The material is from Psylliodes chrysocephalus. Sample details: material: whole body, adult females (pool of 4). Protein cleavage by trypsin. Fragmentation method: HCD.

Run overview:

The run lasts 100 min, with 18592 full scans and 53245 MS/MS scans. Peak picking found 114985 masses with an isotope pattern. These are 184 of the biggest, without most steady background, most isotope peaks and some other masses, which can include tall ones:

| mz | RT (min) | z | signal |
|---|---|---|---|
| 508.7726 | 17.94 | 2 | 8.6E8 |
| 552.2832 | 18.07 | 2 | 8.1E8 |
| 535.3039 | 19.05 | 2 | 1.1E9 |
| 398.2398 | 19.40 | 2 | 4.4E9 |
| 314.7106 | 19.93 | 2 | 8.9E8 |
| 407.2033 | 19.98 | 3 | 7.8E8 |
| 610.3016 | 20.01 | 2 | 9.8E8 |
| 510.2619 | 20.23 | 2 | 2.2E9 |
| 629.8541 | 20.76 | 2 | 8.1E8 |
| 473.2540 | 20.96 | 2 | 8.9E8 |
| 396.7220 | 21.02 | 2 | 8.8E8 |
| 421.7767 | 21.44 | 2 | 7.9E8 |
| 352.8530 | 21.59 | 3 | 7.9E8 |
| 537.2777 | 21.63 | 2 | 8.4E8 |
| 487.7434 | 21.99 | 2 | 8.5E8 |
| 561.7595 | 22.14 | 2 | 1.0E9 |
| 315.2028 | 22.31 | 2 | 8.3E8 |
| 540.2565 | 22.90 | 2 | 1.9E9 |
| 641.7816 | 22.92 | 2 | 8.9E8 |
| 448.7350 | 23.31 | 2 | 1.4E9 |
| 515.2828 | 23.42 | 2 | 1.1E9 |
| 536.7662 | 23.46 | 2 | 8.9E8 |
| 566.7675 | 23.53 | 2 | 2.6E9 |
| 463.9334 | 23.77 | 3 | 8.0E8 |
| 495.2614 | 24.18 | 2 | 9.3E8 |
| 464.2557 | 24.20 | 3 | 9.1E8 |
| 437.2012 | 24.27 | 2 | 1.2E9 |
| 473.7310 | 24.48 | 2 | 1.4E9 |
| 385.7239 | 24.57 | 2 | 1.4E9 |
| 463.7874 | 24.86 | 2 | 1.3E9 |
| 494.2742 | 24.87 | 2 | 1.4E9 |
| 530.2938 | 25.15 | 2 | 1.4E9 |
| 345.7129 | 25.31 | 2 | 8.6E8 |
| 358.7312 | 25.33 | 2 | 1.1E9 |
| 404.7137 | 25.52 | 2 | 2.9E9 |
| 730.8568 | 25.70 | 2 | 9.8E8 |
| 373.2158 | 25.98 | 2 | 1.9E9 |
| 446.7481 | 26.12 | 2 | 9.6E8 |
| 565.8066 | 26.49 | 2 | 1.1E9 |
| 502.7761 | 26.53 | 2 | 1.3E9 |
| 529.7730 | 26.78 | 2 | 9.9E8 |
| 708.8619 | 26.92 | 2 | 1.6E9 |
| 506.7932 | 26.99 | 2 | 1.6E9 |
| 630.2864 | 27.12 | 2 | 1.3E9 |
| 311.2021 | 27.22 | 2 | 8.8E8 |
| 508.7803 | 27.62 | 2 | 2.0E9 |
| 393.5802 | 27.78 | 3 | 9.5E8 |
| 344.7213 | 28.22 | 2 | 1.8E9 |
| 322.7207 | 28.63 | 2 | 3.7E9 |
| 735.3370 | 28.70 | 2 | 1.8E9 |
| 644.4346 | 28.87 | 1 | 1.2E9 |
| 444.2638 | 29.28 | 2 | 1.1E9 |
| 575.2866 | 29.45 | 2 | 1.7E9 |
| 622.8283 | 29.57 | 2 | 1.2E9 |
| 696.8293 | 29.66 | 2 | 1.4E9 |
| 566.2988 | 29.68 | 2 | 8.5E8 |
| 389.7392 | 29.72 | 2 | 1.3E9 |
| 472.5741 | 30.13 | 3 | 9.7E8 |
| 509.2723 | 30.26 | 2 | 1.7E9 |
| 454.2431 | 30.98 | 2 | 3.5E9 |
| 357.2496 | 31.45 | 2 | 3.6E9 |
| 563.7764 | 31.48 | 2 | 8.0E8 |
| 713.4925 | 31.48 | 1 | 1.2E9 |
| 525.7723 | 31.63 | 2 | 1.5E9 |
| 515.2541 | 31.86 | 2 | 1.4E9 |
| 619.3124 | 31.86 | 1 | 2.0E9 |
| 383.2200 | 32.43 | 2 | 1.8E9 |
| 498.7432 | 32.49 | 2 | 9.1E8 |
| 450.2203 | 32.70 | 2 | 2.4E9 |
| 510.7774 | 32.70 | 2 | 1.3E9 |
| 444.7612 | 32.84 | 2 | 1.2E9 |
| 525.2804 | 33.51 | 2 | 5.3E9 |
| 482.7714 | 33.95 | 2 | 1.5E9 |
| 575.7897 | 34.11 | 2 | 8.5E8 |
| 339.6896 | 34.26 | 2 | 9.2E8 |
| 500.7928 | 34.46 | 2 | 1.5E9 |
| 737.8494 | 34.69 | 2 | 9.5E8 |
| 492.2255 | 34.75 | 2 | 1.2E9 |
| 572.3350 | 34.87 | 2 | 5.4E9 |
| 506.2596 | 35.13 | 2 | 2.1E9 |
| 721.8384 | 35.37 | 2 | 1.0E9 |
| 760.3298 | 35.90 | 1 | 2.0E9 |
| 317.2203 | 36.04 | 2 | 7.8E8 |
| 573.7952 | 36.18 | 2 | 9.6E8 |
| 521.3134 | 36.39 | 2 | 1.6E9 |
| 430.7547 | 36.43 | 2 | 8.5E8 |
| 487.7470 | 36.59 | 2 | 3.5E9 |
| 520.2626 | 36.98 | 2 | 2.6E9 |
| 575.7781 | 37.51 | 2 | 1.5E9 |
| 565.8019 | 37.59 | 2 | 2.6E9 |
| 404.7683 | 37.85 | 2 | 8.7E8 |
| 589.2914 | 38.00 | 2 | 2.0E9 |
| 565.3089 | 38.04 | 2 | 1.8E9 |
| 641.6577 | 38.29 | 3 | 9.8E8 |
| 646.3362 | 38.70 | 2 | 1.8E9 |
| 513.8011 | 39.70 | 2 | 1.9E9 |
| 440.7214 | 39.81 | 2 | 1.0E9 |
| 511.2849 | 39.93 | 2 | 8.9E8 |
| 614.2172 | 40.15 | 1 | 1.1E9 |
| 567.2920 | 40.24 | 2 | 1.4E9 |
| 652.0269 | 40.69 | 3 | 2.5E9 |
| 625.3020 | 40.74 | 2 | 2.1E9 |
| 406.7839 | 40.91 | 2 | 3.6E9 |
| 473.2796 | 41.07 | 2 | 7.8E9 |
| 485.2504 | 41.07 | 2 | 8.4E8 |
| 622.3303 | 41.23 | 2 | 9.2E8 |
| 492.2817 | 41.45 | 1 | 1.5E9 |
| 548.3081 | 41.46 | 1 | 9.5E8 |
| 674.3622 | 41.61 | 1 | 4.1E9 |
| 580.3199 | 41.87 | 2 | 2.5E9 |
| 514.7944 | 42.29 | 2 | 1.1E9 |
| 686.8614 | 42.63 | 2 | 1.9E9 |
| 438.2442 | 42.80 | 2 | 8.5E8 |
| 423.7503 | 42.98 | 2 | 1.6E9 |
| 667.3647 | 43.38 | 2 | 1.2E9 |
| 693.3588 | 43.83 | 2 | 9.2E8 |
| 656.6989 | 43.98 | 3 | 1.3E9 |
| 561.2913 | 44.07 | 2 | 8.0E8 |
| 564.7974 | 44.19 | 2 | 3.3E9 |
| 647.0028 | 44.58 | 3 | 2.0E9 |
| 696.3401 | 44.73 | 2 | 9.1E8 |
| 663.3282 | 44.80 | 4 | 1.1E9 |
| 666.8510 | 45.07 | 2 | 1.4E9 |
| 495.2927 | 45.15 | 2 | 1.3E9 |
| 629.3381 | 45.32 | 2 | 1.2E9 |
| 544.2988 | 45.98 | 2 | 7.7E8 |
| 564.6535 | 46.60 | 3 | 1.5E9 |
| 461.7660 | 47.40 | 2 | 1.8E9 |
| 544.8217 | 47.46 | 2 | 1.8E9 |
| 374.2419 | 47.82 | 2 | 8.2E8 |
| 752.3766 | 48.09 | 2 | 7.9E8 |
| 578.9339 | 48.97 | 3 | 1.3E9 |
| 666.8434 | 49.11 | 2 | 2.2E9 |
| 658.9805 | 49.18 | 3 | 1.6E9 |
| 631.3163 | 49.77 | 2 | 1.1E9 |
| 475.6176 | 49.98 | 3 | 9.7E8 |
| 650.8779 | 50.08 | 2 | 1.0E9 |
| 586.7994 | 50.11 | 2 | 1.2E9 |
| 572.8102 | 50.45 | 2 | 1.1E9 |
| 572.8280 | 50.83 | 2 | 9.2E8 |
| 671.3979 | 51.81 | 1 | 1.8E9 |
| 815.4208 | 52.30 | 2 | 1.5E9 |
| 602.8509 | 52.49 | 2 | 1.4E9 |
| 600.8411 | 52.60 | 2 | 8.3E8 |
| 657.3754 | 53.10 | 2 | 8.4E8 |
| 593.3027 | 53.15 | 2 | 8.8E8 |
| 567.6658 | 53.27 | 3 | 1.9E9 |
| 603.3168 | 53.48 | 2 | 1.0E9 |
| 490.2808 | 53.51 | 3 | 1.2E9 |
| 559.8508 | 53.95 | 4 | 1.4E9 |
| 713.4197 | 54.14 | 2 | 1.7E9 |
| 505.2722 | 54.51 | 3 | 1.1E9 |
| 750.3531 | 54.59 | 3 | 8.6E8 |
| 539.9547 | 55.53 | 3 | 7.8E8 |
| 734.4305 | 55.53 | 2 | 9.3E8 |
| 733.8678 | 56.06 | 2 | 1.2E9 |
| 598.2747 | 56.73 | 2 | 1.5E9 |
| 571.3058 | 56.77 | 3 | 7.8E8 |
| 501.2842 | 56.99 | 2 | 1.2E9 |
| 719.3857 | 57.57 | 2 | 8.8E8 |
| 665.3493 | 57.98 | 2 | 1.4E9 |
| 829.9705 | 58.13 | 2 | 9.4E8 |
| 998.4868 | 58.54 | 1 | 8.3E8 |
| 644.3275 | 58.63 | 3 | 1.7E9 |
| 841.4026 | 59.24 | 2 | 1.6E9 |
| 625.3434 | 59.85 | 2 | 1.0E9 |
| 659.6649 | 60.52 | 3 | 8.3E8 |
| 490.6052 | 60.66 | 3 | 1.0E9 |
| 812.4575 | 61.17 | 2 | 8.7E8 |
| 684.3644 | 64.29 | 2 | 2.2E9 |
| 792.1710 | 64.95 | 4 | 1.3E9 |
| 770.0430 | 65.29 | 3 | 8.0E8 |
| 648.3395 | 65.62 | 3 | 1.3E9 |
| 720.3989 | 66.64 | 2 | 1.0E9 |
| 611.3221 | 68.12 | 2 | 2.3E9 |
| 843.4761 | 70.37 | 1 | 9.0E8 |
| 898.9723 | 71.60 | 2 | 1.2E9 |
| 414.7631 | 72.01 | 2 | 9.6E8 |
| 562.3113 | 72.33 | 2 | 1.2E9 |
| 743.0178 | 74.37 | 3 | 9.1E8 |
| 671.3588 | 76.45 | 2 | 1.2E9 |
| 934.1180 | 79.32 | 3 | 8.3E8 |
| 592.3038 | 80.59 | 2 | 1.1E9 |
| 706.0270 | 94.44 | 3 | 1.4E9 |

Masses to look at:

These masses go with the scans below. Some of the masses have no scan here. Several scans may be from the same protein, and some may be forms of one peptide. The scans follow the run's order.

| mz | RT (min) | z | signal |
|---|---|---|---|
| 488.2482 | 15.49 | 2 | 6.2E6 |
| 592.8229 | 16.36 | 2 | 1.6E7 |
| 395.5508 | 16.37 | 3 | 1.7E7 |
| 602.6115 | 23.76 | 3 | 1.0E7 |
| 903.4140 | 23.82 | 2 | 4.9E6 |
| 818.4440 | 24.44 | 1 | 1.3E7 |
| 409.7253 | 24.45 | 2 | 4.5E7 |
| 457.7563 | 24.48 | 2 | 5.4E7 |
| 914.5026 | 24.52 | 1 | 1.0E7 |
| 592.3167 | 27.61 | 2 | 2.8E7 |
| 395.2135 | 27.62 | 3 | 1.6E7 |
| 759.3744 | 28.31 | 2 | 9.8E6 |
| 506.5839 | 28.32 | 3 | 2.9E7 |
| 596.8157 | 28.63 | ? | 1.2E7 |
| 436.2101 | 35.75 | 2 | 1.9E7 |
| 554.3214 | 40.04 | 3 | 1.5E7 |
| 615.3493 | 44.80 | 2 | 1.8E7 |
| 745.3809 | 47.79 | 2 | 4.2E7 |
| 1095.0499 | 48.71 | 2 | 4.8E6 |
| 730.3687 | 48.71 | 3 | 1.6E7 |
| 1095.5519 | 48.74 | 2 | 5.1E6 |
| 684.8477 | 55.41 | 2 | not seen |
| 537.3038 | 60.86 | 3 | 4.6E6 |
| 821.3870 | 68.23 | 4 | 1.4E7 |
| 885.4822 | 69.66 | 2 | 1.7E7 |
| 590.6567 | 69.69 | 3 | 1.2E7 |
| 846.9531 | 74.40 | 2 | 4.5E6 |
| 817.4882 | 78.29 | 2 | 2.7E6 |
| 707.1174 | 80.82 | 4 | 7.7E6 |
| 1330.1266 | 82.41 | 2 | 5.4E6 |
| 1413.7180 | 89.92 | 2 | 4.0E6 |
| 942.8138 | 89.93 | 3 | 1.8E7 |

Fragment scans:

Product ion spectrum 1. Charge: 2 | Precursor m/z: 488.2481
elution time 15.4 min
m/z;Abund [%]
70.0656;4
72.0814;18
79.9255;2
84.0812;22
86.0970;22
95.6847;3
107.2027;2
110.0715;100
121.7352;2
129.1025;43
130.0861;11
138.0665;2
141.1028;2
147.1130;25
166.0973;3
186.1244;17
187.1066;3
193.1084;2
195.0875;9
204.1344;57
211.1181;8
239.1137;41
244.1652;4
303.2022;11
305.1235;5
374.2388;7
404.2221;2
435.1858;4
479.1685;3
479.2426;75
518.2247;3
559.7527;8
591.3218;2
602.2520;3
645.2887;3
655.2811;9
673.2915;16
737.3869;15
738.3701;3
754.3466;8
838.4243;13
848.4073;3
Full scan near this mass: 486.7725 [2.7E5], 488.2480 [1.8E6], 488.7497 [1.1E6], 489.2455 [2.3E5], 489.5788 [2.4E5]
Assignment: HTFSEAVGK, probability 0.99
Peak assignments: 72.0814 (imm(V)); 84.0812 (imm(K-NH3)); 110.0715 (imm(H)); 129.1025 (y1-H2O+); 130.0861 (y1-NH3+); 147.1130 (y1+); 186.1244 (y2-H2O+); 187.1066 (y2-NH3+); 204.1344 (y2+); 211.1181 (a2+); 239.1137 (b2+); 303.2022 (y3+); 374.2388 (y4+); 435.1858 (FSEA internal); 479.2426 (p-H2O++); 602.2520 (b5+); 655.2811 (b6-H2O+); 673.2915 (b6+); 737.3869 (y7+); 754.3466 (b7-H2O+); 838.4243 (y8+)

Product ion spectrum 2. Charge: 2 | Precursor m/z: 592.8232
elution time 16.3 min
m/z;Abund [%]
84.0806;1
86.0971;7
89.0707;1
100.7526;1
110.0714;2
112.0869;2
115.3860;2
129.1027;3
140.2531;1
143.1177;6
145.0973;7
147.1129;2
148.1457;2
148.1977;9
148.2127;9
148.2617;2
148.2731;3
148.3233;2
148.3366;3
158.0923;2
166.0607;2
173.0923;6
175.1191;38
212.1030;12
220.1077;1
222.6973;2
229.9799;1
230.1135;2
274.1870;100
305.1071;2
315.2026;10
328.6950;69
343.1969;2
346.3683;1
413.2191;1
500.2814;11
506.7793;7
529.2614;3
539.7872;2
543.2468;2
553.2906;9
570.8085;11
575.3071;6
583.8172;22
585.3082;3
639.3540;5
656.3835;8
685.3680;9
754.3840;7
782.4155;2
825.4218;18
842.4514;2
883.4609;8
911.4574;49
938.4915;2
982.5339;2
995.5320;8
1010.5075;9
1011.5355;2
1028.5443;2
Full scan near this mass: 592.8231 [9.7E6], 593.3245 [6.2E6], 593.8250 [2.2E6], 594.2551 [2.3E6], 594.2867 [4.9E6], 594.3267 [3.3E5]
Assignment: ATGIADRPEVR, probability 0.99
Peak assignments: 86.0971 (imm(L/I)); 112.0869 (imm(R-NH3)); 145.0973 (a2+); 158.0923 (y1-NH3+); 173.0923 (b2+); 175.1191 (y1+); 212.1030 (b3-H2O+); 230.1135 (b3+); 274.1870 (y2+); 315.2026 (a4+); 328.6950 (y5++); 343.1969 (b4+); 500.2814 (y4+); 506.7793 (y9++); 529.2614 (b6+); 583.8172 (p-H2O++); 639.3540 (y5-NH3+); 656.3835 (y5+); 685.3680 (b7+); 754.3840 (y6-NH3+); 782.4155 (b8+); 825.4218 (y7-NH3+); 842.4514 (y7+); 883.4609 (a9+); 911.4574 (b9+); 995.5320 (y9-NH3+)

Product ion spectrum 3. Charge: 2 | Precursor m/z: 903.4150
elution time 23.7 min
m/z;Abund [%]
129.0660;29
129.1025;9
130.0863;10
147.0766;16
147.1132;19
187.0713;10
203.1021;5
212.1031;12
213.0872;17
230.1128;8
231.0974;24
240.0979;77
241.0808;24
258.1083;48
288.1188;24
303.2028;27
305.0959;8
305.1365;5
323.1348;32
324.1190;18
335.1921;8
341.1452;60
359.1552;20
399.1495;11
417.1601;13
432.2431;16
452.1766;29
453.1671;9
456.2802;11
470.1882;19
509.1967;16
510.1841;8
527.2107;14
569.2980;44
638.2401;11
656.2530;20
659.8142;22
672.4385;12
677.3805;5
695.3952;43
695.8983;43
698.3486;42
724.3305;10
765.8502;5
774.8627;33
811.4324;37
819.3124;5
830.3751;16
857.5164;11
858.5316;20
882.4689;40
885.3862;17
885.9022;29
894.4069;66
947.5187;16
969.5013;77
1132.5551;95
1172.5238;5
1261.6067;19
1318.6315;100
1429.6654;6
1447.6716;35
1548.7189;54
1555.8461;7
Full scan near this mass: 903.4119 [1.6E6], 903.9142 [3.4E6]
Assignment: EQTEGEYSALEHEGVK, probability 0.99
Peak assignments: 129.1025 (y1-H2O+); 130.0863 (y1-NH3+); 147.1132 (y1+); 187.0713 (EG internal); 203.1021 (TE-CO internal); 213.0872 (TE-H2O internal); 230.1128 (a2+); 231.0974 (TE internal); 240.0979 (b2-H2O+); 241.0808 (b2-NH3+); 258.1083 (b2+); 288.1188 (TEG internal); 303.2028 (y3+); 341.1452 (b3-H2O+); 359.1552 (b3+); 417.1601 (TEGE internal); 432.2431 (y4+); 470.1882 (b4-H2O+); 527.2107 (b5-H2O+); 569.2980 (y5+); 656.2530 (b6-H2O+); 659.8142 (y12++); 698.3486 (y6+); 724.3305 (y13++); 765.8502 (y14-H2O++); 774.8627 (y14++); 811.4324 (y7+); 819.3124 (b7-H2O+); 882.4689 (y8+); 894.4069 (p-H2O++); 969.5013 (y9+); 1132.5551 (y10+); 1261.6067 (y11+); 1318.6315 (y12+); 1429.6654 (y13-H2O+); 1447.6716 (y13+); 1548.7189 (y14+)

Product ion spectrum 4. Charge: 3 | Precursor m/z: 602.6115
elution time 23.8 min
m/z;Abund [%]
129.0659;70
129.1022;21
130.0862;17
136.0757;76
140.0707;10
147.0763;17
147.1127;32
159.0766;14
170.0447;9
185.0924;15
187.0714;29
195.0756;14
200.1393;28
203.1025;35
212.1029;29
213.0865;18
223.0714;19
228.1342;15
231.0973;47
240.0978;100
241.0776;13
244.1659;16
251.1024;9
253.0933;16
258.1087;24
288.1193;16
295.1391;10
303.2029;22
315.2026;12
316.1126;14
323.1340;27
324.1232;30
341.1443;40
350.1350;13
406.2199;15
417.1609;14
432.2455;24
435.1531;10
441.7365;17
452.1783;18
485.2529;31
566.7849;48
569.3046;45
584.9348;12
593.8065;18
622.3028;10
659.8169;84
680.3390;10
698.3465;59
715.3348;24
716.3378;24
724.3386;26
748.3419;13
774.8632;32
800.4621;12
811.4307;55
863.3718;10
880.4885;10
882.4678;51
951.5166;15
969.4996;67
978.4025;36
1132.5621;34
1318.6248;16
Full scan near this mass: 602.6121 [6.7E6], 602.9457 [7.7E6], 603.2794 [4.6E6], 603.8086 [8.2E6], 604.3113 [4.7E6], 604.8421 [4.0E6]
Same neutral mass as scan 3, at another charge and at about the same time. Recurring here: scan 3's y7+, y8+, y9+, y10+, y12+, y12++, y13++ and y14++.
Assignment: EQTEGEYSALEHEGVK, probability 0.99
Peak assignments: 129.1022 (y1-H2O+); 130.0862 (y1-NH3+); 136.0757 (imm(Y)); 147.1127 (y1+); 159.0766 (SA internal); 187.0714 (EG internal); 203.1025 (TE-CO internal); 213.0865 (TE-H2O internal); 231.0973 (TE internal); 240.0978 (b2-H2O+); 251.1024 (YS internal); 258.1087 (b2+); 288.1193 (TEG internal); 303.2029 (y3+); 316.1126 (EGE internal); 341.1443 (b3-H2O+); 350.1350 (GEY internal); 406.2199 (y7++); 417.1609 (TEGE internal); 432.2455 (y4+); 441.7365 (y8++); 485.2529 (y9++); 566.7849 (y10++); 569.3046 (y5+); 622.3028 (y11-H2O++); 659.8169 (y12++); 680.3390 (y6-H2O+); 698.3465 (y6+); 715.3348 (y13-H2O++); 724.3386 (y13++); 774.8632 (y14++); 811.4307 (y7+); 882.4678 (y8+); 969.4996 (y9+); 1132.5621 (y10+); 1318.6248 (y12+)

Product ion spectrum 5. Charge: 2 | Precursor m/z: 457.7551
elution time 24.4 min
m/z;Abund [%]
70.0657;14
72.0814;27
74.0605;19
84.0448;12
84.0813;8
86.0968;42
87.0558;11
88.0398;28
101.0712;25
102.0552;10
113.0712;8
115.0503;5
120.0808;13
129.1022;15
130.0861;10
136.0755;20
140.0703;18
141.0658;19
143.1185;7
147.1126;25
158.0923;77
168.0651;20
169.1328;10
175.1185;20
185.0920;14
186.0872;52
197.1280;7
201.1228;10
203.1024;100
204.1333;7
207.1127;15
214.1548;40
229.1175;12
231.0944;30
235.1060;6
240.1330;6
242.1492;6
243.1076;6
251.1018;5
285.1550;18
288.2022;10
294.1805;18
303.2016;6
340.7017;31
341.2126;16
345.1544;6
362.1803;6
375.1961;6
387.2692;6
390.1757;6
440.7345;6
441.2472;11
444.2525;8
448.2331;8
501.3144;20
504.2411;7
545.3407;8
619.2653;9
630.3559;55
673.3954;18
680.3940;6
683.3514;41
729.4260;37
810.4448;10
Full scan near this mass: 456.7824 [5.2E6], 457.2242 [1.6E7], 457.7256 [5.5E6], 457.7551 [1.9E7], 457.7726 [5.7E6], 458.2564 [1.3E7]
Assignment: NAVENVLR, probability 0.99
Peak assignments: 72.0814 (imm(V)); 84.0448 (imm(E-H2O)); 86.0968 (imm(L/I)); 87.0558 (a1+); 102.0552 (imm(E)); 158.0923 (a2+); 175.1185 (y1+); 186.0872 (b2+); 285.1550 (b3+); 288.2022 (y2+); 387.2692 (y3+); 501.3144 (y4+); 630.3559 (y5+); 729.4260 (y6+)

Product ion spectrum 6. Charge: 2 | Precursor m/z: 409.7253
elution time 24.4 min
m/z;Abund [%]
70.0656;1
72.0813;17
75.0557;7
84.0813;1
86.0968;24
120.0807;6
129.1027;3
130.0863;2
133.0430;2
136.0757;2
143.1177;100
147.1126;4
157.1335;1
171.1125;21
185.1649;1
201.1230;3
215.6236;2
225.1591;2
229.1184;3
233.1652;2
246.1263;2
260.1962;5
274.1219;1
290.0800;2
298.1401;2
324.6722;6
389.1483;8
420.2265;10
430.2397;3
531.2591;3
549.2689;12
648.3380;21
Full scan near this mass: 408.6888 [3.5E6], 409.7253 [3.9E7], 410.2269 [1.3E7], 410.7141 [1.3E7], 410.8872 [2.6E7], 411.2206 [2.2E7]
Assignment: GIVEC(+57.02)LK, probability 0.99
Peak assignments: 72.0813 (imm(V)); 84.0813 (imm(K-NH3)); 86.0968 (imm(L/I)); 129.1027 (y1-H2O+); 130.0863 (y1-NH3+); 133.0430 (imm(C(cam))); 143.1177 (a2+); 147.1126 (y1+); 171.1125 (b2+); 201.1230 (VE-CO internal); 229.1184 (VE internal); 246.1263 (C(+57.02)L-CO internal); 260.1962 (y2+); 274.1219 (C(+57.02)L internal); 290.0800 (EC(+57.02) internal); 324.6722 (y5++); 389.1483 (VEC(+57.02) internal); 420.2265 (y3+); 531.2591 (y4-H2O+); 549.2689 (y4+); 648.3380 (y5+)

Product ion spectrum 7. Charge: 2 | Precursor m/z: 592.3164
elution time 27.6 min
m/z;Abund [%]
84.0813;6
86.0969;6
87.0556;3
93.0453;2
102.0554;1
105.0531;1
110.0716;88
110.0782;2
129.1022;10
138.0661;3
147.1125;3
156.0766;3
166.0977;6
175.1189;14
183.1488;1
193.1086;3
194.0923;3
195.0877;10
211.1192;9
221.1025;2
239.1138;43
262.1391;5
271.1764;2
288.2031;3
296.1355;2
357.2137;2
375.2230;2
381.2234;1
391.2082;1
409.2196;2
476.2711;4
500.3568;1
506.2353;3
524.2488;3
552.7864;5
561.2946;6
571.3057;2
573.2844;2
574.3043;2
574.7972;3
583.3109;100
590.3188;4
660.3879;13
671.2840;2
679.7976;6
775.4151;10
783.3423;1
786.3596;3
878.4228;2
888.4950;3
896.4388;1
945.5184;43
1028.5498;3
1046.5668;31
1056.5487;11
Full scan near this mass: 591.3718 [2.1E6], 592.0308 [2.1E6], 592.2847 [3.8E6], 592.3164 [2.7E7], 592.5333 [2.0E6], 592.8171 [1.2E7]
Assignment: HTGIDC(+57.02)VIIR, probability 0.99
Peak assignments: 86.0969 (imm(L/I)); 110.0716 (imm(H)); 175.1189 (y1+); 211.1192 (a2+); 221.1025 (b2-H2O+); 239.1138 (b2+); 271.1764 (y2-NH3+); 288.2031 (y2+); 296.1355 (b3+); 381.2234 (a4+); 391.2082 (b4-H2O+); 409.2196 (b4+); 500.3568 (y4+); 506.2353 (b5-H2O+); 524.2488 (b5+); 583.3109 (p-H2O++); 660.3879 (y5+); 775.4151 (y6+); 783.3423 (b7+); 878.4228 (b8-H2O+); 888.4950 (y7+); 896.4388 (b8+); 945.5184 (y8+); 1028.5498 (y9-H2O+); 1046.5668 (y9+)

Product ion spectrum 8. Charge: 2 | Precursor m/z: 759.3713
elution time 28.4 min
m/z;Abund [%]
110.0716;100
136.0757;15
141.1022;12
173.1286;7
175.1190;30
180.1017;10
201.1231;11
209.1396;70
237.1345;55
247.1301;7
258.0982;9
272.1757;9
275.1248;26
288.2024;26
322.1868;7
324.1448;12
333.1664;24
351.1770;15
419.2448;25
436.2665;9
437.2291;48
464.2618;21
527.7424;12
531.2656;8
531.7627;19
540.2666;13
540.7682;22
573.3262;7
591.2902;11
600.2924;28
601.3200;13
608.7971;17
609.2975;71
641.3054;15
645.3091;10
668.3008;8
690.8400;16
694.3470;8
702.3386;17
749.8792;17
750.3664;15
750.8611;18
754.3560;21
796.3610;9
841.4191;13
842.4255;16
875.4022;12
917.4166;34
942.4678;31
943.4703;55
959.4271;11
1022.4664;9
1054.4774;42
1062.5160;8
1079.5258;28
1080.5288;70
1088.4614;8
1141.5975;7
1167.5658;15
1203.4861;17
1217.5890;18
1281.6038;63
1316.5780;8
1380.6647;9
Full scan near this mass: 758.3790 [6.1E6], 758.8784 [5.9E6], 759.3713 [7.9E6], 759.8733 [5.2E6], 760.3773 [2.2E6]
Assignment: HVNLHYYGDMIR, probability 0.99
Peak assignments: 110.0716 (imm(H)); 136.0757 (imm(Y)); 175.1190 (y1+); 209.1396 (a2+); 237.1345 (b2+); 288.2024 (y2+); 333.1664 (b3-H2O+); 351.1770 (b3+); 419.2448 (y3+); 436.2665 (a4+); 464.2618 (b4+); 527.7424 (y8++); 573.3262 (a5+); 591.2902 (y5+); 601.3200 (b5+); 641.3054 (y10++); 690.8400 (y11++); 750.3664 (p-H2O++); 750.8611 (p-NH3++); 754.3560 (y6+); 917.4166 (y7+); 1054.4774 (y8+); 1167.5658 (y9+); 1281.6038 (y10+); 1380.6647 (y11+)
Apparently also in the isolation window: VTIDEYQENYSR [z=2] - 201.1231 (b2+); 668.3008 (y5+); 796.3610 (y6+); 959.4271 (y7+); 1088.4614 (y8+); 1203.4861 (y9+); 1316.5780 (y10+)

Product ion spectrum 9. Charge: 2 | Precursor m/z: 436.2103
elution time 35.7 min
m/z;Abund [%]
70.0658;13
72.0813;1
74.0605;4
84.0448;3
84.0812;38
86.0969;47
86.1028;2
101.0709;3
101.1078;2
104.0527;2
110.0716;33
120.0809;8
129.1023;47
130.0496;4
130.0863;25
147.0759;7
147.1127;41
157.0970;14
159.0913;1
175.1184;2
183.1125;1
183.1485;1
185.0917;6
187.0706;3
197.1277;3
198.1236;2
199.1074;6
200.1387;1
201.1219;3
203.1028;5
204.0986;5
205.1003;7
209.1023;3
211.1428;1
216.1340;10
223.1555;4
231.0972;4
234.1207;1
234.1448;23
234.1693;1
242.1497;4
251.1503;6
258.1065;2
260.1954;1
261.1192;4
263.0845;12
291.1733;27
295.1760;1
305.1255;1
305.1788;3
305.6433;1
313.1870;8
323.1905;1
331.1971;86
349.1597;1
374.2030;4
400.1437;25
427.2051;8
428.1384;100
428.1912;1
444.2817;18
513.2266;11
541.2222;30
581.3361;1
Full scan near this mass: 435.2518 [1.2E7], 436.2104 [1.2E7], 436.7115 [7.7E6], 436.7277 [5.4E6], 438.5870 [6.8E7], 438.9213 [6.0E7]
Assignment: C(+39.99)FHIPSK, probability 0.75
Peak assignments: 70.0658 (imm(P)); 84.0812 (imm(K-NH3)); 86.0969 (imm(L/I)); 101.1078 (imm(K)); 110.0716 (imm(H)); 120.0809 (imm(F)); 129.1023 (y1-H2O+); 130.0863 (y1-NH3+); 147.1127 (y1+); 157.0970 (PS-CO internal); 183.1485 (IP-CO internal); 185.0917 (PS internal); 211.1428 (IP internal); 216.1340 (y2-H2O+); 223.1555 (HI-CO internal); 234.1448 (y2+); 251.1503 (HI internal); 263.0845 (a2+); 291.1733 (y5++); 313.1870 (y3-H2O+); 331.1971 (y3+); 400.1437 (a3+); 427.2051 (p-H2O++); 428.1384 (b3+); 444.2817 (y4+); 513.2266 (a4+); 541.2222 (b4+); 581.3361 (y5+)

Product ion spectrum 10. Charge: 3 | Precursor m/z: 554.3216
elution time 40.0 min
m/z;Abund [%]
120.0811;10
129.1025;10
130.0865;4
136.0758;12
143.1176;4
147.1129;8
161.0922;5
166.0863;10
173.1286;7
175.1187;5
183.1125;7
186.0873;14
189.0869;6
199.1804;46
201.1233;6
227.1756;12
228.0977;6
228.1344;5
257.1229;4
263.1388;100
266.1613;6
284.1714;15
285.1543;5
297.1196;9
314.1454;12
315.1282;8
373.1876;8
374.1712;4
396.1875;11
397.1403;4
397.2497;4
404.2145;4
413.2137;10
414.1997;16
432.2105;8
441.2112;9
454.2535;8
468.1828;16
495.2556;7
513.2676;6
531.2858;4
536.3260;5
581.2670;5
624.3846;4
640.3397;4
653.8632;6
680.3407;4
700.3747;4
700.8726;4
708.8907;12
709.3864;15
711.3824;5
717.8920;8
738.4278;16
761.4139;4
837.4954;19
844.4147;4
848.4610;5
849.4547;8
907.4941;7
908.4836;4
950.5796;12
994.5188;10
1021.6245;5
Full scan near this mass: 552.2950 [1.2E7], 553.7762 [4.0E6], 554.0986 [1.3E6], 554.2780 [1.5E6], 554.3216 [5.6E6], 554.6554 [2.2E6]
Assignment: IIQGNNALVNNLLHK, probability 0.99
Peak assignments: 129.1025 (y1-H2O+); 130.0865 (y1-NH3+); 147.1129 (y1+); 199.1804 (a2+); 227.1756 (b2+); 266.1613 (y2-H2O+); 284.1714 (y2+); 397.2497 (y3+); 413.2137 (IQGN internal); 624.3846 (y5+); 640.3397 (b6+); 653.8632 (y12++); 709.3864 (y13-NH3++); 711.3824 (b7+); 717.8920 (y13++); 738.4278 (y6+); 837.4954 (y7+); 950.5796 (y8+); 1021.6245 (y9+)

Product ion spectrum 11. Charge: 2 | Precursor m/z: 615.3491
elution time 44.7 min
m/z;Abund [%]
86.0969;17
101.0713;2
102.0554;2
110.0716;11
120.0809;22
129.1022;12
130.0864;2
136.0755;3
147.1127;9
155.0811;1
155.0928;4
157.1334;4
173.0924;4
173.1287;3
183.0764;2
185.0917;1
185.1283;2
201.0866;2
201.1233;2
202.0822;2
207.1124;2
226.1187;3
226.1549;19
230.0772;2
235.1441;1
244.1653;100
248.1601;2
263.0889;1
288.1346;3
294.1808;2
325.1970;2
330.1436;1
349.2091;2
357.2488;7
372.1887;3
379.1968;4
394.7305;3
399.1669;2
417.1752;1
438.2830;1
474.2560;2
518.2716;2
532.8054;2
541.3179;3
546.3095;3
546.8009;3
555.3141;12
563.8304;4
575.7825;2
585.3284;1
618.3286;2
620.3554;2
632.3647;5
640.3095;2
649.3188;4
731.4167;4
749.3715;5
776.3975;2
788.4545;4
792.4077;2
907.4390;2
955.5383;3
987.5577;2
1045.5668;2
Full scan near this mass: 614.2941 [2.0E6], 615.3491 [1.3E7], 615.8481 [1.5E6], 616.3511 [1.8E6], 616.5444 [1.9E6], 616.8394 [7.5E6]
Assignment: ALSNILTC(+57.02)PIK, probability 0.85; ALSNILTC(+57.02)IPK, probability 0.10
The peaks leave doubt about the order of one residue pair.
Peak assignments under the best match: 86.0969 (imm(L/I)); 129.1022 (y1-H2O+); 130.0864 (y1-NH3+); 147.1127 (y1+); 157.1334 (a2+); 173.1287 (LS-CO internal); 185.1283 (b2+); 201.1233 (LS internal); 202.0822 (SN internal); 244.1653 (a3+); 357.2488 (y3+); 618.3286 (y5+); 731.4167 (y6+); 1045.5668 (y9+)

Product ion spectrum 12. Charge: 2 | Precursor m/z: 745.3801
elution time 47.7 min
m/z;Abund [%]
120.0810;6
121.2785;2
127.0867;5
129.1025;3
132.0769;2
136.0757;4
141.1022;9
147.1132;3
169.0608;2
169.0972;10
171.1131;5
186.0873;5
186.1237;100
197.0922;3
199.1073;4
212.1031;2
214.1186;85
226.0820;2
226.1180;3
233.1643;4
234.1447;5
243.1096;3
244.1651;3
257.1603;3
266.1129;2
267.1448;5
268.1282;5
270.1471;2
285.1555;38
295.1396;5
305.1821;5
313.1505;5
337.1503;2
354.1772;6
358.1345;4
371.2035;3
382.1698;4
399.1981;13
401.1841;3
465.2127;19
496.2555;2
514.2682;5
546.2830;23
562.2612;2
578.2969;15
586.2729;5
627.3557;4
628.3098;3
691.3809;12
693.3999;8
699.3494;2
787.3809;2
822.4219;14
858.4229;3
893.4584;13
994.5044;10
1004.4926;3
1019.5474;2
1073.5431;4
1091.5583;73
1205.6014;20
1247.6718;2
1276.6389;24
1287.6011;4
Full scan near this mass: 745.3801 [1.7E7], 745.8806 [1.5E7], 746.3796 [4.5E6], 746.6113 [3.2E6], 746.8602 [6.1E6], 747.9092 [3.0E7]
Assignment: NVANPTAMLLC(+57.02)ASK, probability 0.99
Peak assignments: 129.1025 (y1-H2O+); 147.1132 (y1+); 171.1131 (VA internal); 186.0873 (AN internal); 186.1237 (a2+); 197.0922 (b2-NH3+); 199.1073 (PT internal); 212.1031 (NP internal); 214.1186 (b2+); 234.1447 (y2+); 257.1603 (a3+); 267.1448 (b3-H2O+); 268.1282 (b3-NH3+); 270.1471 (PTA internal); 285.1555 (b3+); 295.1396 (NPT-H2O internal); 305.1821 (y3+); 313.1505 (NPT internal); 371.2035 (a4+); 382.1698 (b4-NH3+); 399.1981 (b4+); 401.1841 (PTAM internal); 465.2127 (y4+); 496.2555 (b5+); 514.2682 (PTAML internal); 546.2830 (y10++); 578.2969 (y5+); 627.3557 (PTAMLL internal); 691.3809 (y6+); 822.4219 (y7+); 893.4584 (y8+); 994.5044 (y9+); 1073.5431 (y10-H2O+); 1091.5583 (y10+); 1205.6014 (y11+); 1276.6389 (y12+)

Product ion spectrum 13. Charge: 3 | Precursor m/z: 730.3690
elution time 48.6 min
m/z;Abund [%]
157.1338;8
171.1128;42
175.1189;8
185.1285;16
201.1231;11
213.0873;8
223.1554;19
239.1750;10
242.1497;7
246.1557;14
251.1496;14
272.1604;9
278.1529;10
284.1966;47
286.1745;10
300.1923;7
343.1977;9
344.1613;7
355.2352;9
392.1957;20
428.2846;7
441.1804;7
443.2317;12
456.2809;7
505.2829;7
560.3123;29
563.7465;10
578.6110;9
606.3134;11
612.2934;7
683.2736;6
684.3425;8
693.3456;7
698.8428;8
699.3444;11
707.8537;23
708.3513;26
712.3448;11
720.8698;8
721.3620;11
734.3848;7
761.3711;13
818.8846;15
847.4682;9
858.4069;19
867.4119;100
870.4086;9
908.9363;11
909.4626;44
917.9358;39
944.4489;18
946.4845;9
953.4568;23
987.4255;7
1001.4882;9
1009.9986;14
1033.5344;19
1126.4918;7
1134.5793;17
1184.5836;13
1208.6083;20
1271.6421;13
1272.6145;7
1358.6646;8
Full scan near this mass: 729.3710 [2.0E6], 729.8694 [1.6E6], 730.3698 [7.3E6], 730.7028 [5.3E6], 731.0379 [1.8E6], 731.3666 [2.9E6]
Assignment: GILATPDYSHTGELQTLNMK, probability 0.99
Peak assignments: 157.1338 (LA-CO internal); 171.1128 (b2+); 185.1285 (LA internal); 213.0873 (PD internal); 242.1497 (LQ internal); 278.1529 (y2+); 284.1966 (b3+); 286.1745 (LAT internal); 343.1977 (LQT internal); 355.2352 (b4+); 392.1957 (y3+); 428.2846 (a5+); 456.2809 (b5+); 505.2829 (y4+); 734.3848 (y6+); 761.3711 (y13++); 818.8846 (y14++); 847.4682 (y7+); 858.4069 (y15-H2O++); 867.4119 (y15++); 908.9363 (y16-H2O++); 917.9358 (y16++); 944.4489 (y17-H2O++); 953.4568 (y17++); 1001.4882 (y18-NH3++); 1009.9986 (y18++); 1033.5344 (y9+); 1134.5793 (y10+); 1271.6421 (y11+); 1358.6646 (y12+)

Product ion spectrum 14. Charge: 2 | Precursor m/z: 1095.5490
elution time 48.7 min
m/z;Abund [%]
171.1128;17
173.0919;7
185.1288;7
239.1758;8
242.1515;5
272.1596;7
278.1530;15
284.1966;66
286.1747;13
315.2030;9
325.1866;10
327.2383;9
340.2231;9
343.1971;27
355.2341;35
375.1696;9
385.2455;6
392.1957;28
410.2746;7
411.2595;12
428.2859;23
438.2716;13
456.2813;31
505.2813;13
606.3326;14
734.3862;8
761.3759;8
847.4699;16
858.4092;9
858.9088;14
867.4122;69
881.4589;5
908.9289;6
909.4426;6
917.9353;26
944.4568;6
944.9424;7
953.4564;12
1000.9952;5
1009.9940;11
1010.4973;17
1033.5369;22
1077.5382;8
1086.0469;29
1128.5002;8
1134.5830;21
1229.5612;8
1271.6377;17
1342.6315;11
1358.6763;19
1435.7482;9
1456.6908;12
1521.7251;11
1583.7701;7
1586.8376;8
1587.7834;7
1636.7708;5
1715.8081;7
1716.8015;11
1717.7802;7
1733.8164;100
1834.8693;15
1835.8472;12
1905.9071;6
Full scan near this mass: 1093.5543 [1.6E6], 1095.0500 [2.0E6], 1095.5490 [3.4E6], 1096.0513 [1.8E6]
Assignment: GILATPDYSHTGELQTLNMK picked at isotope +1, probability 0.99
Peak assignments: 171.1128 (b2+); 173.0919 (AT internal); 185.1288 (LA internal); 242.1515 (LQ internal); 278.1530 (y2+); 284.1966 (b3+); 286.1747 (LAT internal); 325.1866 (LQT-H2O internal); 327.2383 (a4+); 343.1971 (LQT internal); 355.2341 (b4+); 375.1696 (y3-NH3+); 392.1957 (y3+); 428.2859 (a5+); 438.2716 (b5-H2O+); 456.2813 (b5+); 505.2813 (y4+); 606.3326 (y5+); 734.3862 (y6+); 761.3759 (y13++); 847.4699 (y7+); 858.4092 (y15-H2O++); 858.9088 (y15-H2O++ 13C); 867.4122 (y15++); 908.9289 (y16-H2O++); 917.9353 (y16++); 944.4568 (y17-H2O++); 944.9424 (y17-NH3++); 953.4564 (y17++); 1000.9952 (y18-H2O++); 1009.9940 (y18++); 1010.4973 (y18++ 13C); 1033.5369 (y9+); 1086.0469 (p-H2O++); 1134.5830 (y10+); 1271.6377 (y11+); 1342.6315 (b13+); 1358.6763 (y12+); 1521.7251 (y13+); 1583.7701 (b15+); 1636.7708 (y14+); 1715.8081 (y15-H2O+); 1716.8015 (y15-NH3+); 1733.8164 (y15+); 1834.8693 (y16+); 1905.9071 (y17+)

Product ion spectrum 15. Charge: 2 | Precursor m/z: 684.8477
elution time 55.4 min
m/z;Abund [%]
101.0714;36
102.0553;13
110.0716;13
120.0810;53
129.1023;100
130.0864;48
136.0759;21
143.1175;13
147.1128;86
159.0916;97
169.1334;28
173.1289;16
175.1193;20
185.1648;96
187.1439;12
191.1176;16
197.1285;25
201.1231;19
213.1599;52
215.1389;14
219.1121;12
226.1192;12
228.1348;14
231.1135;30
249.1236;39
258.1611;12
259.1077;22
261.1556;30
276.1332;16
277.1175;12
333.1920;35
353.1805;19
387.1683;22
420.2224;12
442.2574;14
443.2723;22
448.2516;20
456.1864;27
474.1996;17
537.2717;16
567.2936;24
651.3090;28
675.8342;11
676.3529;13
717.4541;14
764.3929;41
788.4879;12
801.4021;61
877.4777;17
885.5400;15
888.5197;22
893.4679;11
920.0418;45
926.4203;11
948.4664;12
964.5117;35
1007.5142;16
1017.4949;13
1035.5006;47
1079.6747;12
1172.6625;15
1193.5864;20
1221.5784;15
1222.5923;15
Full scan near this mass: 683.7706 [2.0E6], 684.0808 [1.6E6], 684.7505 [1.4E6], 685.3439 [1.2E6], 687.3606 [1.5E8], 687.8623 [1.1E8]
Assignment: EFQSLLNFENK, probability 0.90
Peak assignments: 101.0714 (imm(Q)); 102.0553 (a1+); 120.0810 (imm(F)); 129.1023 (y1-H2O+); 130.0864 (y1-NH3+); 147.1128 (y1+); 249.1236 (a2+); 259.1077 (b2-H2O+); 261.1556 (y2+); 277.1175 (b2+); 387.1683 (b3-H2O+); 474.1996 (b4-H2O+); 537.2717 (y4+); 651.3090 (y5+); 675.8342 (p-H2O++); 764.3929 (y6+); 877.4777 (y7+); 964.5117 (y8+)

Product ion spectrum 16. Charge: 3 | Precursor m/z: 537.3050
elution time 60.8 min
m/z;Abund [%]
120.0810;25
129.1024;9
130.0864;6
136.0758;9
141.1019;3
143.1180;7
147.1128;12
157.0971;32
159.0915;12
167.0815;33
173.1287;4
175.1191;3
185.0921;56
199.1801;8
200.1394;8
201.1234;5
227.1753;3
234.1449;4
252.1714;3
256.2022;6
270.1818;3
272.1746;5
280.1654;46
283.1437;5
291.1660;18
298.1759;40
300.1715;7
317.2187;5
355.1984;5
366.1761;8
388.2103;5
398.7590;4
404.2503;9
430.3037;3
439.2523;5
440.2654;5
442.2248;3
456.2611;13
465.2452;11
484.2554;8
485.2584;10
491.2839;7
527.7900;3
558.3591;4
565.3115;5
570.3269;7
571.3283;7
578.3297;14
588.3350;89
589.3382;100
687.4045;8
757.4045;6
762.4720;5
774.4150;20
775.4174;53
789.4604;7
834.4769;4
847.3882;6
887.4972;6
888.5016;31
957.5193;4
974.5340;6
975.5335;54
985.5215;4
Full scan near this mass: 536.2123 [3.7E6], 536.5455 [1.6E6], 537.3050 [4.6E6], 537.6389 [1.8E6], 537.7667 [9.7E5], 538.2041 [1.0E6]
Assignment: DLHVLPTFEQIAVK, probability 0.90
Peak assignments: 120.0810 (imm(F)); 129.1024 (y1-H2O+); 130.0864 (y1-NH3+); 147.1128 (y1+); 201.1234 (a2+); 317.2187 (y3+); 366.1761 (b3+); 430.3037 (y4+); 465.2452 (b4+); 558.3591 (y5+); 578.3297 (b5+); 687.4045 (y6+); 834.4769 (y7+)

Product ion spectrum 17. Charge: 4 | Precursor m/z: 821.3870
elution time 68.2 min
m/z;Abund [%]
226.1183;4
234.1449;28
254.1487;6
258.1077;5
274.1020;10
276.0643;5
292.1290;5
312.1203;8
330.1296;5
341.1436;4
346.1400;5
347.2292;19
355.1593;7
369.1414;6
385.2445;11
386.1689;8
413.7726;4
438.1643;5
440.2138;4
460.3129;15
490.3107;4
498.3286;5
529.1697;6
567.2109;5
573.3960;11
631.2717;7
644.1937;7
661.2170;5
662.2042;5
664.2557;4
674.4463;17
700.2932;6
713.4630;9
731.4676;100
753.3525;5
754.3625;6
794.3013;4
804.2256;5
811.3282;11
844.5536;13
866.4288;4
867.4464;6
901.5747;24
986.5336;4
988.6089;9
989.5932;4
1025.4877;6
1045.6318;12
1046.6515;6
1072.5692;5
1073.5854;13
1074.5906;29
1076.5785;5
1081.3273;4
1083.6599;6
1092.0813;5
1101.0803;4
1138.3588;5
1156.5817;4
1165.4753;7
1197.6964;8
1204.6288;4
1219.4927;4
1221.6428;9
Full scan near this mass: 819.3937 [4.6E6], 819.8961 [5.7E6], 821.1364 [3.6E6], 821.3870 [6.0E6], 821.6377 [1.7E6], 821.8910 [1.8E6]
Assignment: no confident match

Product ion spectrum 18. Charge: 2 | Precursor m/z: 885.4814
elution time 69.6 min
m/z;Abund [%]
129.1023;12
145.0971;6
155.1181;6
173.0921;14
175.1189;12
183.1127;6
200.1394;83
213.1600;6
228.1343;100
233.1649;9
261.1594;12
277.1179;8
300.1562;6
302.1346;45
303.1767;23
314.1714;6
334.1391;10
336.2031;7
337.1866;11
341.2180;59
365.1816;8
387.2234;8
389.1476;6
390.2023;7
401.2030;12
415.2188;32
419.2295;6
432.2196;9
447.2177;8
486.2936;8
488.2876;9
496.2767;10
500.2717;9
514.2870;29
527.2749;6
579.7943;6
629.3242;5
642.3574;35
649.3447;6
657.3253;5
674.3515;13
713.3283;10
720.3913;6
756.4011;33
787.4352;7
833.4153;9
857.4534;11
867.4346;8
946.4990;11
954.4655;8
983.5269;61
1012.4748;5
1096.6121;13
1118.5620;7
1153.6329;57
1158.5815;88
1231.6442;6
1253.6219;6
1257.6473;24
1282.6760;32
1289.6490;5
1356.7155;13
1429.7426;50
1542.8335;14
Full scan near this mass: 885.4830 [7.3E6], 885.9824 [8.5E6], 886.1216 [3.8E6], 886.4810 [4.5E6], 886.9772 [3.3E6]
Assignment: NIIFEGIVQNPLEQR, probability 0.99
Peak assignments: 175.1189 (y1+); 200.1394 (a2+); 213.1600 (IV internal); 228.1343 (b2+); 233.1649 (IF-CO internal); 261.1594 (IF internal); 277.1179 (FE internal); 300.1562 (EGI internal); 303.1767 (y2+); 334.1391 (FEG internal); 341.2180 (b3+); 390.2023 (IFE internal); 432.2196 (y3+); 488.2876 (b4+); 642.3574 (y5+); 657.3253 (b6-NH3+); 674.3515 (b6+); 756.4011 (y6+); 787.4352 (b7+); 867.4346 (y7-NH3+); 983.5269 (y8+); 1096.6121 (y9+); 1153.6329 (y10+); 1282.6760 (y11+); 1429.7426 (y12+); 1542.8335 (y13+)
Apparently also in the isolation window: TAEIVVPDIGQSDWIK [z=2] - 173.0921 (b2+); 302.1346 (b3+); 415.2188 (b4+); 514.2870 (b5+); 833.4153 (y7+); 946.4990 (y8+); 1158.5815 (y10+); 1257.6473 (y11+); 1356.7155 (y12+)

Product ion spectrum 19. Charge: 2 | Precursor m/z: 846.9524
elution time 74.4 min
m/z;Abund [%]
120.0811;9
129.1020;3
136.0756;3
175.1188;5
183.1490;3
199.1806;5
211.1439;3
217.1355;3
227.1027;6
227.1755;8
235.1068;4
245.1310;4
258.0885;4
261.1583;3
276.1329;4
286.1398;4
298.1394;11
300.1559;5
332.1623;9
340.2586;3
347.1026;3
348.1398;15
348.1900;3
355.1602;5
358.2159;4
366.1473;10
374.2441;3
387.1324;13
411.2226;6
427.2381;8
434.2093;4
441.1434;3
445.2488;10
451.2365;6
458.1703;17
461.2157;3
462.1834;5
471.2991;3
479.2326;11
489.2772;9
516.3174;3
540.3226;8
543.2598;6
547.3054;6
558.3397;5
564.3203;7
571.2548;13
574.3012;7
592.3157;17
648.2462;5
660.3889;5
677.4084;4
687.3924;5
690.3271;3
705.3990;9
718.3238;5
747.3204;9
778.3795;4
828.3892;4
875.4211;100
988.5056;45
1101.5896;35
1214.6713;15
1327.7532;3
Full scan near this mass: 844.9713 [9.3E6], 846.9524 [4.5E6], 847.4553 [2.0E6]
Assignment: FSMLLILPSSDTNVR, probability 0.99
Peak assignments: 120.0811 (imm(F)); 175.1188 (y1+); 183.1490 (LP-CO internal); 199.1806 (LL-CO internal); 211.1439 (LP internal); 217.1355 (ML-CO internal); 227.1755 (LL internal); 235.1068 (b2+); 245.1310 (ML internal); 332.1623 (SML internal); 340.2586 (LLI internal); 348.1398 (b3-H2O+); 358.2159 (MLL internal); 366.1473 (b3+); 445.2488 (SMLL internal); 451.2365 (a4+); 471.2991 (MLLI internal); 479.2326 (b4+); 489.2772 (y4+); 564.3203 (a5+); 574.3012 (b5-H2O+); 592.3157 (b5+); 677.4084 (a6+); 687.3924 (b6-H2O+); 705.3990 (b6+); 875.4211 (y8+); 988.5056 (y9+); 1101.5896 (y10+); 1214.6713 (y11+); 1327.7532 (y12+)

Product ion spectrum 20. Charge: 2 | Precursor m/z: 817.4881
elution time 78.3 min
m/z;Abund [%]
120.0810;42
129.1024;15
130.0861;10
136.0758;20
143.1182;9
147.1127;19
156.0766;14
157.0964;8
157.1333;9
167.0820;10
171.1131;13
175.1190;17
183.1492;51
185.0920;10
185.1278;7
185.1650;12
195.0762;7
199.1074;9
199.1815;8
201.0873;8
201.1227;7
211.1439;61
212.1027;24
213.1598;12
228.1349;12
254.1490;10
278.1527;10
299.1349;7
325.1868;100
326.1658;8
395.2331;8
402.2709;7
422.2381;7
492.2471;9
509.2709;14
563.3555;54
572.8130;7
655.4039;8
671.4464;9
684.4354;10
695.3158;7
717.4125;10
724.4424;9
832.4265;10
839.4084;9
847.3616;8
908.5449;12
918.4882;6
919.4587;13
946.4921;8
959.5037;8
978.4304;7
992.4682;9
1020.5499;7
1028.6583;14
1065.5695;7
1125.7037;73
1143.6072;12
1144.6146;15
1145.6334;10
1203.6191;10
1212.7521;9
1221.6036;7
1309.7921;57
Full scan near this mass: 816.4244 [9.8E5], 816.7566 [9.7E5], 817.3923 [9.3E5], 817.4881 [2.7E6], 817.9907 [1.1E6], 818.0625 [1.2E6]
Assignment: PLNPSPPFLGLVLAAK, probability 0.99
Peak assignments: 120.0810 (imm(F)); 129.1024 (y1-H2O+); 130.0861 (y1-NH3+); 143.1182 (LG-CO internal); 147.1127 (y1+); 157.0964 (PS-CO internal); 157.1333 (LA-CO internal); 167.0820 (PS-H2O internal); 171.1131 (LG internal); 183.1492 (a2+); 185.0920 (PS internal); 185.1278 (LA internal); 185.1650 (LV-CO internal); 201.1227 (y2-NH3+); 211.1439 (b2+); 212.1027 (NP internal); 213.1598 (LV internal); 228.1349 (LN internal); 299.1349 (NPS internal); 325.1868 (b3+); 402.2709 (y4+); 422.2381 (b4+); 492.2471 (b5-NH3+); 509.2709 (b5+); 563.3555 (y11++); 655.4039 (y13++); 671.4464 (y7+); 832.4265 (b8-H2O+); 1020.5499 (b10+); 1028.6583 (y10+); 1125.7037 (y11+); 1309.7921 (y13+)

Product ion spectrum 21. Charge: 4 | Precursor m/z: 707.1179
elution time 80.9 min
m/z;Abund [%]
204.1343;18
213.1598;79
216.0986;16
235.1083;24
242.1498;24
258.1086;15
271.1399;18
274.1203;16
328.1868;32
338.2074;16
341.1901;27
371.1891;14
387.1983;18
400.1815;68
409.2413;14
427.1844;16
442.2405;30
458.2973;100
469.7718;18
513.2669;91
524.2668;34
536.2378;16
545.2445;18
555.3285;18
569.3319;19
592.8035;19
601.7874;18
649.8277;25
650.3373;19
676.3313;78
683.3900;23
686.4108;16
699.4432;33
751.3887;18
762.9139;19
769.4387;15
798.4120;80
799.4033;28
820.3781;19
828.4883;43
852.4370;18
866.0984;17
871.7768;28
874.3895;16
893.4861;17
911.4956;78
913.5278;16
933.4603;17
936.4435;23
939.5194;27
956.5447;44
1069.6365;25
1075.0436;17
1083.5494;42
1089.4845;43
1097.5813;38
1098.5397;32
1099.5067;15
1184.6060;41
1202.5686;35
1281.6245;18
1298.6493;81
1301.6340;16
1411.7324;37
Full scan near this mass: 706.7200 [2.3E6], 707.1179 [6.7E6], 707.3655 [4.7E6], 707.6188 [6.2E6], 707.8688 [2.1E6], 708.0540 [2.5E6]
Assignment: LVDFGKPEEASQIINSWIDQLTHGK, probability 0.99
Peak assignments: 204.1343 (y2+); 213.1598 (b2+); 216.0986 (SQ internal); 242.1498 (QI internal); 274.1203 (SW internal); 328.1868 (b3+); 341.1901 (y3+); 427.1844 (PEEA internal); 442.2405 (y4+); 555.3285 (y5+); 592.8035 (y10++); 649.8277 (y11++); 683.3900 (y6+); 762.9139 (y13++); 798.4120 (y7+); 871.7768 (y23+++); 893.4861 (y8-H2O+); 911.4956 (y8+); 1083.5494 (y19++); 1097.5813 (y9+); 1184.6060 (y10+); 1281.6245 (y11-NH3+); 1298.6493 (y11+); 1301.6340 (b12+); 1411.7324 (y12+)

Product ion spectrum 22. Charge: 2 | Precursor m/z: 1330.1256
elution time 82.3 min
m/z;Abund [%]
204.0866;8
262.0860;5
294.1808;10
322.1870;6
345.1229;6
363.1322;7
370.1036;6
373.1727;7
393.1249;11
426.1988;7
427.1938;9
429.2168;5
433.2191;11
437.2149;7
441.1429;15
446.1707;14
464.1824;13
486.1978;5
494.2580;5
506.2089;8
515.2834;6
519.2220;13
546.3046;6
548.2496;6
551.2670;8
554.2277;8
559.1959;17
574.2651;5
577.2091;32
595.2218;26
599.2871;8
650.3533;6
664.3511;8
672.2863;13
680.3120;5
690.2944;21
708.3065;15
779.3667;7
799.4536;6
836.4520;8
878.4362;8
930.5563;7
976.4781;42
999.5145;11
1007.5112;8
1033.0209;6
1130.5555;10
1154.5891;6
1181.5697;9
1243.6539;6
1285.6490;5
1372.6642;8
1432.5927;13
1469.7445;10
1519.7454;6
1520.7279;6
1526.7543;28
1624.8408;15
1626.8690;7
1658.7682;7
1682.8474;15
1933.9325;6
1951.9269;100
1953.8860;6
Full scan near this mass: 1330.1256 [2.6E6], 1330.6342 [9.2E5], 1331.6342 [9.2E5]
Assignment: TTC(+57.02)TMIPGDGVGPELMYSVQEVFK, probability 0.99
Peak assignments: 262.0860 (TC(+57.02) internal); 294.1808 (y2+); 345.1229 (b3-H2O+); 363.1322 (b3+); 393.1249 (C(+57.02)TM internal); 426.1988 (PGDGV internal); 446.1707 (b4-H2O+); 464.1824 (b4+); 506.2089 (C(+57.02)TMI internal); 577.2091 (b5-H2O+); 595.2218 (b5+); 650.3533 (y5+); 680.3120 (a6+); 690.2944 (b6-H2O+); 708.3065 (b6+); 836.4520 (y7+); 976.4781 (y18++); 999.5145 (y8+); 1033.0209 (y19++); 1130.5555 (y9+); 1243.6539 (y10+); 1469.7445 (y12+); 1526.7543 (y13+); 1682.8474 (y15+); 1933.9325 (y18-H2O+); 1951.9269 (y18+)

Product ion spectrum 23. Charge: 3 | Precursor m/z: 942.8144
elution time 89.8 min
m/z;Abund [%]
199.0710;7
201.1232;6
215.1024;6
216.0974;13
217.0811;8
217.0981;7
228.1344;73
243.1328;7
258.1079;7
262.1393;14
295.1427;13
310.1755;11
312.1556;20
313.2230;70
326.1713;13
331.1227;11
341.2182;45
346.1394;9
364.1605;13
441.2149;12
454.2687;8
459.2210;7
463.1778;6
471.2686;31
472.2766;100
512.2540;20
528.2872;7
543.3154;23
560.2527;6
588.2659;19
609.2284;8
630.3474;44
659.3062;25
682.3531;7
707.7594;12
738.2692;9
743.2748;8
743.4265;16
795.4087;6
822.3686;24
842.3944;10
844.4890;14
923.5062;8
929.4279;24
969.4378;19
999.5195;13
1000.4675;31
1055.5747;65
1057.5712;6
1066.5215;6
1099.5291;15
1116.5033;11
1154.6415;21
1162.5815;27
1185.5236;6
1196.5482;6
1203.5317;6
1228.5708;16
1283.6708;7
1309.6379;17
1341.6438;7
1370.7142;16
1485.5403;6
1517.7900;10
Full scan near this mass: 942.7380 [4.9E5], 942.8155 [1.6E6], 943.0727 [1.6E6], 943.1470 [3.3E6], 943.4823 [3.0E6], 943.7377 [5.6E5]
Assignment: AVGIPVDFEAYFFSEVNPTLSAPLDK, probability 0.99
Peak assignments: 199.0710 (SE-H2O internal); 201.1232 (LS internal); 215.1024 (VD internal); 217.0811 (SE internal); 228.1344 (b3+); 262.1393 (y2+); 295.1427 (FF internal); 312.1556 (PVD internal); 313.2230 (a4+); 326.1713 (PLD internal); 341.2182 (b4+); 454.2687 (y4-H2O+); 459.2210 (PVDF internal); 471.2686 (y9++); 472.2766 (y4+); 528.2872 (y10++); 543.3154 (y5+); 588.2659 (PVDFE internal); 630.3474 (y6+); 659.3062 (PVDFEA internal); 743.4265 (y7+); 844.4890 (y8+); 923.5062 (y9-H2O+); 999.5195 (b10+); 1055.5747 (y10+); 1154.6415 (y11+); 1162.5815 (b11+); 1283.6708 (y12+); 1309.6379 (b12+); 1370.7142 (y13+); 1517.7900 (y14+)

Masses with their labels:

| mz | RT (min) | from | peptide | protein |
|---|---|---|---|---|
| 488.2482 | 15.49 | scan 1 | HTFSEAVGK | Isopropylmalate dehydrogenase-like domain-containing protein (A0A9P0CSI2) |
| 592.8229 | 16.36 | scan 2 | ATGIADRPEVR | Isopropylmalate dehydrogenase-like domain-containing protein (A0A9P0CSI2) |
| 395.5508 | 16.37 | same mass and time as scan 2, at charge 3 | ATGIADRPEVR | Isopropylmalate dehydrogenase-like domain-containing protein (A0A9P0CSI2) |
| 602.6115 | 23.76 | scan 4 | EQTEGEYSALEHEGVK | Isopropylmalate dehydrogenase-like domain-containing protein (A0A9P0CSI2) |
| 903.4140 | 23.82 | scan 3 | EQTEGEYSALEHEGVK | Isopropylmalate dehydrogenase-like domain-containing protein (A0A9P0CSI2) |
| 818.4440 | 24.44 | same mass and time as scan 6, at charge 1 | GIVEC(+57.02)LK | Isopropylmalate dehydrogenase-like domain-containing protein (A0A9P0CSI2) |
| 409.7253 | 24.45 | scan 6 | GIVEC(+57.02)LK | Isopropylmalate dehydrogenase-like domain-containing protein (A0A9P0CSI2) |
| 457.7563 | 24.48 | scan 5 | NAVENVLR | Isopropylmalate dehydrogenase-like domain-containing protein (A0A9P0CSI2) |
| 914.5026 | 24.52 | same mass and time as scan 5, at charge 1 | NAVENVLR | Isopropylmalate dehydrogenase-like domain-containing protein (A0A9P0CSI2) |
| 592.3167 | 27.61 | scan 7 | HTGIDC(+57.02)VIIR | Isopropylmalate dehydrogenase-like domain-containing protein (A0A9P0CSI2) |
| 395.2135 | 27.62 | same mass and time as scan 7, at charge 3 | HTGIDC(+57.02)VIIR | Isopropylmalate dehydrogenase-like domain-containing protein (A0A9P0CSI2) |
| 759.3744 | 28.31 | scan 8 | HVNLHYYGDMIR | Isopropylmalate dehydrogenase-like domain-containing protein (A0A9P0CSI2) |
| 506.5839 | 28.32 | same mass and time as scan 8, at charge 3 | HVNLHYYGDMIR | Isopropylmalate dehydrogenase-like domain-containing protein (A0A9P0CSI2) |
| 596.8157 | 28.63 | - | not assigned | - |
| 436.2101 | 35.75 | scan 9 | C(+39.99)FHIPSK (uncertain) | Serpin domain-containing protein (A0A9P0G8C3), if the peptide is right |
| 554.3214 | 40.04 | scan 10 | IIQGNNALVNNLLHK | Serpin domain-containing protein (A0A9P0G8C3) |
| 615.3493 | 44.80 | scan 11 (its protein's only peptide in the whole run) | ALSNILTC(+57.02)PIK | OTU domain-containing protein (A0A9P0CQM5) (rests on one peptide) |
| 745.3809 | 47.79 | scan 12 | NVANPTAMLLC(+57.02)ASK | Isopropylmalate dehydrogenase-like domain-containing protein (A0A9P0CSI2) |
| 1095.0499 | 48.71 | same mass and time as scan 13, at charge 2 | GILATPDYSHTGELQTLNMK | Isopropylmalate dehydrogenase-like domain-containing protein (A0A9P0CSI2) |
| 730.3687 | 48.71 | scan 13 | GILATPDYSHTGELQTLNMK | Isopropylmalate dehydrogenase-like domain-containing protein (A0A9P0CSI2) |
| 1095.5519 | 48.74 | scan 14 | GILATPDYSHTGELQTLNMK picked at isotope +1 | Isopropylmalate dehydrogenase-like domain-containing protein (A0A9P0CSI2) |
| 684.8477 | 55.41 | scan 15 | EFQSLLNFENK | Serpin domain-containing protein (A0A9P0G8C3) |
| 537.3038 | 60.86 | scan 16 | DLHVLPTFEQIAVK | Serpin domain-containing protein (A0A9P0G8C3) |
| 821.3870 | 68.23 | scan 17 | not assigned | - |
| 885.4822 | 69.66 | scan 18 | NIIFEGIVQNPLEQR | Serpin domain-containing protein (A0A9P0G8C3) |
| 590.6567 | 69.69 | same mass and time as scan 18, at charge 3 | NIIFEGIVQNPLEQR | Serpin domain-containing protein (A0A9P0G8C3) |
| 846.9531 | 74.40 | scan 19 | FSMLLILPSSDTNVR | Serpin domain-containing protein (A0A9P0G8C3) |
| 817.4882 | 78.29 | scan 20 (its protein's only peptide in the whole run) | PLNPSPPFLGLVLAAK | CTP synthase (A0A9P0D6P0) (rests on one peptide) |
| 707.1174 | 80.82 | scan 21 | LVDFGKPEEASQIINSWIDQLTHGK | Serpin domain-containing protein (A0A9P0G8C3) |
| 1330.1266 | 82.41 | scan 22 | TTC(+57.02)TMIPGDGVGPELMYSVQEVFK | Isopropylmalate dehydrogenase-like domain-containing protein (A0A9P0CSI2) |
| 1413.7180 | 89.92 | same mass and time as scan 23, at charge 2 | AVGIPVDFEAYFFSEVNPTLSAPLDK | Isopropylmalate dehydrogenase-like domain-containing protein (A0A9P0CSI2) |
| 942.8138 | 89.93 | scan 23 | AVGIPVDFEAYFFSEVNPTLSAPLDK | Isopropylmalate dehydrogenase-like domain-containing protein (A0A9P0CSI2) |

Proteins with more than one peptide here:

- Scans 1, 2, 3, 4, 5, 6, 7, 8, 12, 13, 14, 22 and 23: 11 peptides of Isopropylmalate dehydrogenase-like domain-containing protein (PSYICH_LOCUS6603, A0A9P0CSI2). These scans cover residues 285-345, 359-378, 402-434, 533-555 and 559-578 of its 609 residues.
- Scans 10, 15, 16, 18, 19 and 21: 6 peptides of Serpin domain-containing protein (PSYICH_LOCUS4499, A0A9P0G8C3). These scans cover residues 112-122, 157-170, 178-202, 746-760, 820-834 and 880-894 of its 923 residues. Scan 9 may belong here too.